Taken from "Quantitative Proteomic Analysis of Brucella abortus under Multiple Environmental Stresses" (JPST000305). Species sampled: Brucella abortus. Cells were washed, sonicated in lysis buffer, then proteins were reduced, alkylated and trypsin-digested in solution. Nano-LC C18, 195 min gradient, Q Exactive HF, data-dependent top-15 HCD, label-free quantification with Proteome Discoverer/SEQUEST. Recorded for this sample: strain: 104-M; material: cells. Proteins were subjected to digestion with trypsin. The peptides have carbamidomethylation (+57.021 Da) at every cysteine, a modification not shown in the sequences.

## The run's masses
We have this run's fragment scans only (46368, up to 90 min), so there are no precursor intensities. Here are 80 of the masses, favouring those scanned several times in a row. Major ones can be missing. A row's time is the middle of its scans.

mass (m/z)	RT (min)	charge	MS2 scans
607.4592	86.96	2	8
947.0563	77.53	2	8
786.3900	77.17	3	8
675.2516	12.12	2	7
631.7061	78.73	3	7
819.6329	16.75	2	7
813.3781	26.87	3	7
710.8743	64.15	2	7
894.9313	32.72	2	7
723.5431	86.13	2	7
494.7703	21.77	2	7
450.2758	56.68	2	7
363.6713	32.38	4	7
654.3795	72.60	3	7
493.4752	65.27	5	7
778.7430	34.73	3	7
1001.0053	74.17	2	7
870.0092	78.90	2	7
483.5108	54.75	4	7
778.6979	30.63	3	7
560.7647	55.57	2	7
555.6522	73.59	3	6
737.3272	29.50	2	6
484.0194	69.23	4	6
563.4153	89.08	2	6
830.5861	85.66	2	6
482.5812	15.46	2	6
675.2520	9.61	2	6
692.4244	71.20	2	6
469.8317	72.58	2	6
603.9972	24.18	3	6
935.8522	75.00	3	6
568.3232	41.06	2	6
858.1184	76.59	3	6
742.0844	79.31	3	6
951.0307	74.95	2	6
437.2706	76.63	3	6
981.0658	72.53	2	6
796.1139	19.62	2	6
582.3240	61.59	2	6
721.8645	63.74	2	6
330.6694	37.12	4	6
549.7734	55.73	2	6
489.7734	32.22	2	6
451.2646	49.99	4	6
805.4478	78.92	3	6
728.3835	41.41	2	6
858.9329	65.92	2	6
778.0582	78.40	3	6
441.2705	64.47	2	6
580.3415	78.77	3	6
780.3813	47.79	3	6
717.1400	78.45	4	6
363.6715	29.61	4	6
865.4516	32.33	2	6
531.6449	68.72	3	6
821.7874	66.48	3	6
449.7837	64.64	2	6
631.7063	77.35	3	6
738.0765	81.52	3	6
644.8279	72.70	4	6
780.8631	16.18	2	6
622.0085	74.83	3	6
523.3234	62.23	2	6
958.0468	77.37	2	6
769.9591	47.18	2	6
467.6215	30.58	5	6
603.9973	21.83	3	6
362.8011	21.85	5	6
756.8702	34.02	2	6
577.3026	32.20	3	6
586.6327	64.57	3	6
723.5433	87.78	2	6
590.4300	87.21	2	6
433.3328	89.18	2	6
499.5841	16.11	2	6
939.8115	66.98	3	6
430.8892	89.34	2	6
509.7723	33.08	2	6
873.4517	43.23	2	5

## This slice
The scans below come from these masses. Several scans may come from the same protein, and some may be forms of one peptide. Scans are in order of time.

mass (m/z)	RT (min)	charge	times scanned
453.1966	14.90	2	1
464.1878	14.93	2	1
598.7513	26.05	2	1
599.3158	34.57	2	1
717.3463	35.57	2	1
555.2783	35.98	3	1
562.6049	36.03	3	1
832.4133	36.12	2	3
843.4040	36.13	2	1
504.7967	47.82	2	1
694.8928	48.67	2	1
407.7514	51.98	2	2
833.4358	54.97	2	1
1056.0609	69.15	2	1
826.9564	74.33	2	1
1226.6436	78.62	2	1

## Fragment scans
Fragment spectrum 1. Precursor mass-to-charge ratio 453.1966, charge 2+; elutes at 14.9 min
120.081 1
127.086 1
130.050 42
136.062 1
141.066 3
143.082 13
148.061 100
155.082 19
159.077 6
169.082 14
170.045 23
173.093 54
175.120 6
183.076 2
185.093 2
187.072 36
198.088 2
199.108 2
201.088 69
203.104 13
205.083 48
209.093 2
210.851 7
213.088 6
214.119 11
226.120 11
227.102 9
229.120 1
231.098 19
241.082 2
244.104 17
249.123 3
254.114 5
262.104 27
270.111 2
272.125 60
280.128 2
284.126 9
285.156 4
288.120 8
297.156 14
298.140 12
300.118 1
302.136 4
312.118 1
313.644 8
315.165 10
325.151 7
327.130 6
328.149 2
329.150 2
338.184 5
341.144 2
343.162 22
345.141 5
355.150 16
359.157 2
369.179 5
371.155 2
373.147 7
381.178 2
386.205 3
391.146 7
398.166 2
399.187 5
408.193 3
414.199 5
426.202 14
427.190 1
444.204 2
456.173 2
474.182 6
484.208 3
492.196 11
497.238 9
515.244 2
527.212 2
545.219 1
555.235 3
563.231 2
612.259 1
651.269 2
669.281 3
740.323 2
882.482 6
Call: AEAAATEGGE (prob. 0.99)
Fragment assignments:
ion	m/z
y1+	148.061
b2+	201.088
b3+	272.125
a2+	173.093
y2+	205.083
y1-H2O+	130.050
y2-H2O+	187.072
y3+	262.104
b4+	343.162
int TE	231.098
int AA	143.082
int TE-CO	203.104
int AAA	214.119
y5+	492.196
a4+	315.165
int ATE-H2O	284.126
b6-H2O+	497.238
int TEG	288.120
y4+	391.146
b4-H2O+	325.151
y5-H2O+	474.182
int TE-H2O	213.088
b3-H2O+	254.114
int TEGG	345.141
b5+	414.199
int ATE	302.136
a5+	386.205
int ATEG	359.157
b6+	515.244
int TEG-H2O	270.111
y6+	563.231
b9-H2O+	740.323
b2-H2O+	183.076
y6-H2O+	545.219

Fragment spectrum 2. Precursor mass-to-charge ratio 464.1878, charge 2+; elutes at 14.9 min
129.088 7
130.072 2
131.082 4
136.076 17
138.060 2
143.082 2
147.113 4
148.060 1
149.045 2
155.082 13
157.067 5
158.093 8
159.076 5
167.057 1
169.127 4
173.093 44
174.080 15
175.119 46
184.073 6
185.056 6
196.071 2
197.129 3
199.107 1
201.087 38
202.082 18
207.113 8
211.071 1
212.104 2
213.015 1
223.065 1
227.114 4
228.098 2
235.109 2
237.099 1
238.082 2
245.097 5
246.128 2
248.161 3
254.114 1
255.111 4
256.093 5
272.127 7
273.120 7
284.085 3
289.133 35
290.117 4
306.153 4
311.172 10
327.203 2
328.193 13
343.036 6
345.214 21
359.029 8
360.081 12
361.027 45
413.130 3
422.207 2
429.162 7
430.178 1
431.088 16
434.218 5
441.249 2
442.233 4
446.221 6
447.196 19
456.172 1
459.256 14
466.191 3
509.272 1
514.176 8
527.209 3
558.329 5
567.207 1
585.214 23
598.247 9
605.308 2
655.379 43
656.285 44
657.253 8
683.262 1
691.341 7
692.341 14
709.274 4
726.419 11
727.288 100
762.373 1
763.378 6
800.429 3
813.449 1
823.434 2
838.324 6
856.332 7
Against scan 1, the neutral mass is about 21.98 Da heavier. The peaks in common include scan 1's b2+, b3+ and y1+. Moved by the same mass: scan 1's y4+ to 413.130, y5+ to 514.176, y6+ to 585.214.
Call: AEAAATEGGE plus a sodium ion in place of a proton (+21.982 Da), site not determined (prob. 0.90)
Fragment assignments:
ion	m/z
y8+	727.288
a2+	173.093
b2+	201.087
y6+	585.214
y5+	514.176
b3+	272.127
y9+	856.332
y9-H2O+	838.324
y8-H2O+	709.274
y4+	413.130
y1+	148.060
b3-H2O+	254.114
y6-H2O+	567.207

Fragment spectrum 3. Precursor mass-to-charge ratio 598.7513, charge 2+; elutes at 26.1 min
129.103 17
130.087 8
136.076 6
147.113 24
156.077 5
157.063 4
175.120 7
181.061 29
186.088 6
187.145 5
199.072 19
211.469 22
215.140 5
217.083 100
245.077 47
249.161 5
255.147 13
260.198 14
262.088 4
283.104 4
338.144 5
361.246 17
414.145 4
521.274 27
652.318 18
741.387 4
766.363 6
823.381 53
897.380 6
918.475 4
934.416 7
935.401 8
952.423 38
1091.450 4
Call: DEEGNMCTLK (prob. 0.99)
Fragment assignments:
ion	m/z
a2+	217.083
y7+	823.381
b2+	245.077
y8+	952.423
y4+	521.274
y1+	147.113
y5+	652.318
y3+	361.246
y1-H2O+	129.103
y2+	260.198
y1-NH3+	130.087
y8-NH3+	935.401
y8-H2O+	934.416
y6+	766.363
int TL-CO	187.145
int TL	215.140
int CT	262.088

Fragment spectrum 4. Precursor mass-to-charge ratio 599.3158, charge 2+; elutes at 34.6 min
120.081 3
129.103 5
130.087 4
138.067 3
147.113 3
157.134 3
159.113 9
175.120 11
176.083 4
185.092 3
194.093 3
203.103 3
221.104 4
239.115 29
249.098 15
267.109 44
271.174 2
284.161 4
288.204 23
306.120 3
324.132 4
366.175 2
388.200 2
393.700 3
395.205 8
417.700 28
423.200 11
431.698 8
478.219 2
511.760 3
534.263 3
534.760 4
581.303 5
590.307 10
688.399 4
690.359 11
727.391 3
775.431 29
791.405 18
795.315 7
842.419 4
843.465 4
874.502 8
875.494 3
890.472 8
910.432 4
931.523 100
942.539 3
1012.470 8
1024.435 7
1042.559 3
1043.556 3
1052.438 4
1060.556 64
Call: HEGVSSIAELR (prob. 0.99)
Fragment assignments:
ion	m/z
y9+	931.523
y10+	1060.556
b2+	267.109
a2+	239.115
y7+	775.431
y2+	288.204
b2-H2O+	249.098
y1+	175.120
b4+	423.200
precursor-H2O++	590.307
a4+	395.205
y8+	874.502
b3+	324.132
y6+	688.399
b9+	910.432
b3-H2O+	306.120
y10-H2O+ iso1	1043.556
y10-H2O+	1042.559
y2-NH3+	271.174

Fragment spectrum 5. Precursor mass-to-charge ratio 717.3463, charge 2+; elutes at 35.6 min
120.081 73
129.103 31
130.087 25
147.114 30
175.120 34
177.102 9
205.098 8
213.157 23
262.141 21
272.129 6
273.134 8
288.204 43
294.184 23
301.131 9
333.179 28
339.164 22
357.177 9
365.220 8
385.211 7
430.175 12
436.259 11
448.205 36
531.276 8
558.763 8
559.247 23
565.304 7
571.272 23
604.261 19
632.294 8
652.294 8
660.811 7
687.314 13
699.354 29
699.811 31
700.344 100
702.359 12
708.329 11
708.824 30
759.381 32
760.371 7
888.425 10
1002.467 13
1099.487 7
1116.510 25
Call: LGFNNEGHEAAFK (prob. 0.99)
Fragment assignments:
ion	m/z
immonium F	120.081
y7+	759.381
y1-H2O+	129.103
y1+	147.114
y10+	1116.510
y1-NH3+	130.087
y2+	294.184
y9+	1002.467
y6+	702.359
y4+	436.259
y8+	888.425
y3+	365.220
y10++	558.763
y11++	632.294
y12-NH3++	652.294
y10-NH3+	1099.487
y5+	565.304
y12++	660.811

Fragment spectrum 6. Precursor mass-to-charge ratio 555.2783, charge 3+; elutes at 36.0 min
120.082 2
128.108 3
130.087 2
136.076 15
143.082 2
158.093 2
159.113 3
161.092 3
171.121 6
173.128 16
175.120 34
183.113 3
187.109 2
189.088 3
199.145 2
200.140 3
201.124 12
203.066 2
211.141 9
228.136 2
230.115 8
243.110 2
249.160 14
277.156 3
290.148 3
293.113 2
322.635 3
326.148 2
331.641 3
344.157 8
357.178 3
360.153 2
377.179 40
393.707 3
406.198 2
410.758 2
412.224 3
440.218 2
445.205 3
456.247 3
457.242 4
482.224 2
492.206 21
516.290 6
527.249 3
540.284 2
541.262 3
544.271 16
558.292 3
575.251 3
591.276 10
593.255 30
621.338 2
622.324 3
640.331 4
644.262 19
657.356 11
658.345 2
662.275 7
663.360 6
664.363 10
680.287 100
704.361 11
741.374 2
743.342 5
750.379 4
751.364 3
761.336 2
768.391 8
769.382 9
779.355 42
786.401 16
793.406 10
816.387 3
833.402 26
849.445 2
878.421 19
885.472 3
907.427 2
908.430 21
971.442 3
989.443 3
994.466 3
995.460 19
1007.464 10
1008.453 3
Call: VTTQNIEVVSTDSDR (prob. 0.99)
Fragment assignments:
ion	m/z
y6+	680.287
y7+	779.355
y3+	377.179
y1+	175.120
y5+	593.255
y4+	492.206
y8+	878.421
b5+	544.271
b7+	786.401
a2+	173.128
b2+	201.124
b6+	657.356
y9+	1007.464
b7-NH3+	769.382
b7-H2O+	768.391
int TQN	344.157
int TQ	230.115
y6-H2O+	662.275
int TQNI	457.242
b6-NH3+	640.331
b8+	885.472
int VS-CO	159.113
int NI-CO	200.140
int NIE	357.178
int ST-CO	161.092
b4-H2O+	412.224
int ST	189.088
b2-H2O+	183.113
y2+	290.148
int TTQN	445.205
b5-NH3+	527.249
y6-H2O++	331.641
int NIEV	456.247
int VV	199.145
y1-NH3+	158.093
int VS	187.109
int NI	228.136
int QN	243.110
int DS	203.066
y3-NH3+	360.153
int TQN-H2O	326.148
Probably co-isolated: LSDEFNVQR (2+), giving y4+ 516.290, y5+ 663.360, y7+ 907.427, y8+ 994.466

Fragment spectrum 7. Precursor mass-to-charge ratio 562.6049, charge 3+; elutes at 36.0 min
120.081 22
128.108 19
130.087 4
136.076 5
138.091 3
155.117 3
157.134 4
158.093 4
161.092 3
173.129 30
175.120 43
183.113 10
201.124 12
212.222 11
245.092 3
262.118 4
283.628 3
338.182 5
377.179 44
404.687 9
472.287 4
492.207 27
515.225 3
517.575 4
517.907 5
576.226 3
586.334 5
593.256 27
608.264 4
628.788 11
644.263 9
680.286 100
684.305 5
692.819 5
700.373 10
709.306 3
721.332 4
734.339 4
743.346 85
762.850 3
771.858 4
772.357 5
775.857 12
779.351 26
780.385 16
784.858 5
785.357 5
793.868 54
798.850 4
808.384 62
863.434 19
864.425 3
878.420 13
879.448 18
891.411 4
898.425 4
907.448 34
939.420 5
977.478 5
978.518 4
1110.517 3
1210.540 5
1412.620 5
Compared with scan 6, this peptide measures about 21.98 Da heavier. The peaks in common include scan 6's b2+, y1+, y3+, y4+, y5+, y6+, y7+ and y8+. Shifted by that mass: scan 6's b7+ to 808.384, b8+ to 907.448.
Call: VTTQNIEVVSTDSDR, carrying a sodium ion in place of a proton (+21.982 Da) at an undetermined site (prob. 0.90)
Fragment assignments:
ion	m/z
y6+	680.286
y13++	743.346
b7+	808.384
y14++	793.868
y3+	377.179
y1+	175.120
b8+	907.448
a2+	173.129
y4+	492.207
y5+	593.256
y7+	779.351
a7+	780.385
y8+	878.420
b2+	201.124
y11++	628.788
b2-H2O+	183.113
y12++	692.819
y14-NH3++	785.357
y14-H2O++	784.858
y12-NH3++	684.305
y13-H2O++	734.339
y1-NH3+	158.093
y5-NH3+	576.226
y9++	515.225

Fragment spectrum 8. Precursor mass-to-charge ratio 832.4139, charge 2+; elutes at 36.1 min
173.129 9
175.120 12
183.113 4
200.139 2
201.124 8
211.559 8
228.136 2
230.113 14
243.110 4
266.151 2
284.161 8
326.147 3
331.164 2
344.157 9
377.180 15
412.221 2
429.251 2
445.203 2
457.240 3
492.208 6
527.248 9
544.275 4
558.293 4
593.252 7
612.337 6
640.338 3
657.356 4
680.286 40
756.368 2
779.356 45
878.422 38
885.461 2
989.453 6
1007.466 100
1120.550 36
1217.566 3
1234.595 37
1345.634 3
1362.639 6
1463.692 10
The same neutral mass as scan 6, in a different charge state and at about the same time. Shared peaks include scan 6's y1+, y3+, y4+, y5+, y6+, y7+, y8+ and y9+.
Call: VTTQNIEVVSTDSDR (prob. 0.99)
Fragment assignments:
ion	m/z
y9+	1007.466
y7+	779.356
y6+	680.286
y8+	878.422
y11+	1234.595
y10+	1120.550
y3+	377.180
int TQ	230.113
y1+	175.120
y13+	1463.692
b5-NH3+	527.248
a2+	173.129
int TQN	344.157
b2+	201.124
b3-H2O+	284.161
y5+	593.252
y9-H2O+	989.453
y12+	1362.639
y4+	492.208
b5+	544.275
b2-H2O+	183.113
int QN	243.110
b6+	657.356
y12-NH3+	1345.634
int TQNI	457.240
b6-NH3+	640.338
y11-NH3+	1217.566
int TQN-H2O	326.147
b4-H2O+	412.221
int TTQN	445.203
int NI-CO	200.139
b8+	885.461
int NI	228.136
int TTQ	331.164

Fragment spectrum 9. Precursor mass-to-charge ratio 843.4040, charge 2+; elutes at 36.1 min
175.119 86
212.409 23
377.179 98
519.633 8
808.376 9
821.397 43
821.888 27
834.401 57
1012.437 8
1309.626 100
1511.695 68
Call: unidentified

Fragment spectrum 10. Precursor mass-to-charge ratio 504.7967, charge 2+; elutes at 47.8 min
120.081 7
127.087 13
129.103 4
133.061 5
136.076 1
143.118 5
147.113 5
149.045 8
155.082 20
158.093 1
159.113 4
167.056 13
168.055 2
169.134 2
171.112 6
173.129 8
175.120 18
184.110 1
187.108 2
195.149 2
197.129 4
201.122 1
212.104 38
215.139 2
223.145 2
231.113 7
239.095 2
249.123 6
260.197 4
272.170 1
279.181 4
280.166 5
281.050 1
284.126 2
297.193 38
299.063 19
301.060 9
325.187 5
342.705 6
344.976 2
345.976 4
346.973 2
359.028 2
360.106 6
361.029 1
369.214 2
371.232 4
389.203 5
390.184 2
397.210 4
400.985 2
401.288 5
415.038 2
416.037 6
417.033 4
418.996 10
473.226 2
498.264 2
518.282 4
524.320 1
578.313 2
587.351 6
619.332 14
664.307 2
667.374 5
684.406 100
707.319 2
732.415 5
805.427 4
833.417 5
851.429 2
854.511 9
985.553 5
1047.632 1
Call: GPGLPGEILR (prob. 0.99)
Fragment assignments:
ion	m/z
y6+	684.406
b3+	212.104
a4+	297.193
b2+	155.082
y1+	175.120
a2+	127.087
y8+	854.511
y5+	587.351
int GL	171.112
y6++	342.705
int GL-CO	143.118
b4+	325.187
y6-NH3+	667.374
y3+	401.288
int LPGE	397.210
int PGE	284.126
a3+	184.110
y1-NH3+	158.093

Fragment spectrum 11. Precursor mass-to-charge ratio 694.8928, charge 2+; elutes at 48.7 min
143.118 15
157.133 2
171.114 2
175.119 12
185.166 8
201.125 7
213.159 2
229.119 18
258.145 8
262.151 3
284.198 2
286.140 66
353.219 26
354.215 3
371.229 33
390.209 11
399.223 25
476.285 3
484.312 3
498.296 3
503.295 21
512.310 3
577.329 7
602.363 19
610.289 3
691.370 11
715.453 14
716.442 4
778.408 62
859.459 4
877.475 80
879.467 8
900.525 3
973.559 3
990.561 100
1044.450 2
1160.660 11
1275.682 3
Call: LDGIIVSNTTLSR (prob. 0.99)
Fragment assignments:
ion	m/z
y9+	990.561
y8+	877.475
b3+	286.140
y7+	778.408
a4+	371.229
b4+	399.223
b2+	229.119
int GI-CO	143.118
y1+	175.119
y11+	1160.660
y6+	691.370
a3+	258.145
int IV-CO	185.166
y5+	577.329
a2+	201.125
y8-H2O+	859.459
y12+	1275.682
y2+	262.151
y4+	476.285
a5+	484.312
b5+	512.310
int IV	213.159
int GII	284.198
int GI	171.114

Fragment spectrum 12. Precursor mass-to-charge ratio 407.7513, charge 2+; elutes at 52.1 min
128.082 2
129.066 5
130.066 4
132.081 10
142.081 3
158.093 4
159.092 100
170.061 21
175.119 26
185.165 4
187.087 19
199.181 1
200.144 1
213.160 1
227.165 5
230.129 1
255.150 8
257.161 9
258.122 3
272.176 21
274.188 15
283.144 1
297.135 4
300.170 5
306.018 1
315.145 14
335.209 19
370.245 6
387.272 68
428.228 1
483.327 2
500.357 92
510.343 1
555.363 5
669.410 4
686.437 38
Call: GAWILVR (prob. 0.99)
Fragment assignments:
ion	m/z
immonium W	159.092
y4+	500.357
y3+	387.272
y5+	686.437
y1+	175.119
int WI-CO	272.176
y5-NH3++	335.209
y2+	274.188
b3+	315.145
y2-NH3+	257.161
y3-NH3+	370.245
int WI	300.170
b2+	129.066
y1-NH3+	158.093
int LV-CO	185.165
y5-NH3+	669.410
b3-H2O+	297.135
int AW	258.122
y4-NH3+	483.327
int LV	213.160
int AW-CO	230.129
b4+	428.228

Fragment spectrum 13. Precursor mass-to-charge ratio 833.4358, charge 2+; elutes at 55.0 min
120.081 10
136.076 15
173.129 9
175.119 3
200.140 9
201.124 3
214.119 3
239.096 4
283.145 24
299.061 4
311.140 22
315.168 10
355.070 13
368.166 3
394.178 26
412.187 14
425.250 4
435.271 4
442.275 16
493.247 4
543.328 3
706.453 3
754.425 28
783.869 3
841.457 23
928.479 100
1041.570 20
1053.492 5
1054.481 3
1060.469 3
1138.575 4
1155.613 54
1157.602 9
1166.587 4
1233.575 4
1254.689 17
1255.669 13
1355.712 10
Call: YFTVNISSPNTPGLR (prob. 0.99)
Fragment assignments:
ion	m/z
y9+	928.479
y11+	1155.613
y7+	754.425
b3-H2O+	394.178
a2+	283.145
y8+	841.457
b2+	311.140
y10+	1041.570
y12+	1254.689
y4+	442.275
immonium Y	136.076
b3+	412.187
y13+	1355.712
int TVN	315.168
immonium F	120.081
int TV-CO	173.129
y11-NH3+	1138.575
b4-H2O+	493.247
y4-NH3+	425.250
int TV	201.124
y5+	543.328
y1+	175.119
int VN	214.119

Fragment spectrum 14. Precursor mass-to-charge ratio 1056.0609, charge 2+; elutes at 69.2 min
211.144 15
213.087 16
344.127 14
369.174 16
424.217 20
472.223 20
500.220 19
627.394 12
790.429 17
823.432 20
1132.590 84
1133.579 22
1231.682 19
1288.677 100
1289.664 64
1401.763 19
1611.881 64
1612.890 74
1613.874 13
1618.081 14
Call: VGPDMPLIGVGGIDSAETALAK (prob. 0.90)
Fragment assignments:
ion	m/z
y14+	1288.677
y12+	1132.590
y17+ iso1	1612.890
y17+	1611.881
b8+	823.432
a5+	472.223
b5+	500.220
y15+	1401.763
y8+	790.429
b4+	369.174
int PD	213.087
int PL	211.144
int PDM	344.127

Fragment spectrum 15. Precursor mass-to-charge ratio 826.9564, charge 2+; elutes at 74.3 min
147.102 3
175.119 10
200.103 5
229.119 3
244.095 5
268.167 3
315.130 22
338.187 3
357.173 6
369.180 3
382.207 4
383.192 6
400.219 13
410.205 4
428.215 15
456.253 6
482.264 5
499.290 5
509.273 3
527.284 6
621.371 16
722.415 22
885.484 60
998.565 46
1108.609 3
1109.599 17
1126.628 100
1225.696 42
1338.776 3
Call: AGADLVQLYTGLIYR (prob. 0.99)
Fragment assignments:
ion	m/z
y9+	1126.628
y7+	885.484
y8+	998.565
y10+	1225.696
b4+	315.130
y6+	722.415
y9-NH3+	1109.599
y5+	621.371
b5+	428.215
a5+	400.219
y1+	175.119
b6+	527.284
b3+	200.103
a6+	499.290
int GAD	244.095
b5-H2O+	410.205
y11+	1338.776
int DL	229.119
y9-H2O+	1108.609
b6-H2O+	509.273
y2+	338.187

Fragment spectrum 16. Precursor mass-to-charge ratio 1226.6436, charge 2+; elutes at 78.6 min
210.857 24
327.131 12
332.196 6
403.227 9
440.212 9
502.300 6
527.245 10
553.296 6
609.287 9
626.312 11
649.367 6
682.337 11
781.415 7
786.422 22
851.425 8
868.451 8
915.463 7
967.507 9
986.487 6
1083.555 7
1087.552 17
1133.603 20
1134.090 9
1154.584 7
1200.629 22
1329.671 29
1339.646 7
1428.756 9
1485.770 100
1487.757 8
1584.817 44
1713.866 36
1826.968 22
Call: VSPDNLLEVGVEITAEHFVAGQK (prob. 0.99)
Fragment assignments:
ion	m/z
y14+	1485.770
y15+	1584.817
y16+	1713.866
y12+	1329.671
y17+	1826.968
y7+	786.422
y11+	1200.629
y21++	1133.603
y10+	1087.552
int PDN	327.131
b6+	626.312
int PDNLLE	682.337
b9+	967.507
b6-NH3+	609.287
y4+	403.227
y13+	1428.756
int PDNL	440.212
b8+	868.451
b8-NH3+	851.425
y8+	915.463
y9+	986.487
y3+	332.196
int PDNLL	553.296
y5+	502.300
y6+	649.367

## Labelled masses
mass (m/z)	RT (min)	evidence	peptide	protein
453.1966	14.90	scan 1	AEAAATEGGE	rplC
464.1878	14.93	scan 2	AEAAATEGGE + a sodium ion in place of a proton (+21.982 Da) (site open)	rplC
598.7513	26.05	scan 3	DEEGNMCTLK	pyrD
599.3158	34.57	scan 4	HEGVSSIAELR	pyrD
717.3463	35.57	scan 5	LGFNNEGHEAAFK	pyrD
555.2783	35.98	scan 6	VTTQNIEVVSTDSDR	rplC
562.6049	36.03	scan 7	VTTQNIEVVSTDSDR with a sodium ion in place of a proton (+21.982 Da); the site is not settled	rplC
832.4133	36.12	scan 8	VTTQNIEVVSTDSDR	rplC
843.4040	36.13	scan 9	no label	-
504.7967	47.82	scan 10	GPGLPGEILR	pyrD
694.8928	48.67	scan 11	LDGIIVSNTTLSR	pyrD
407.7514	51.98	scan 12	GAWILVR	rplC
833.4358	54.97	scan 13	YFTVNISSPNTPGLR	pyrD
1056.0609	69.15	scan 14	VGPDMPLIGVGGIDSAETALAK	pyrD
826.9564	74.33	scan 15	AGADLVQLYTGLIYR	pyrD
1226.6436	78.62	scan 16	VSPDNLLEVGVEITAEHFVAGQK	rplC

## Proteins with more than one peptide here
- Scans 1, 2, 6, 7, 8, 12 and 16: 4 peptides of Large ribosomal subunit protein uL3 (rplC, Q57CQ8). These scans cover residues 85-107, 171-185, 199-205 and 228-237 of its 237 residues.
- Scans 3, 4, 5, 10, 11, 13, 14 and 15: 8 peptides of Dihydroorotate dehydrogenase (quinone) (pyrD, Q57F47). These scans cover residues 112-124, 166-180, 200-209, 237-249, 284-305, 308-332 and 340-350 of its 364 residues.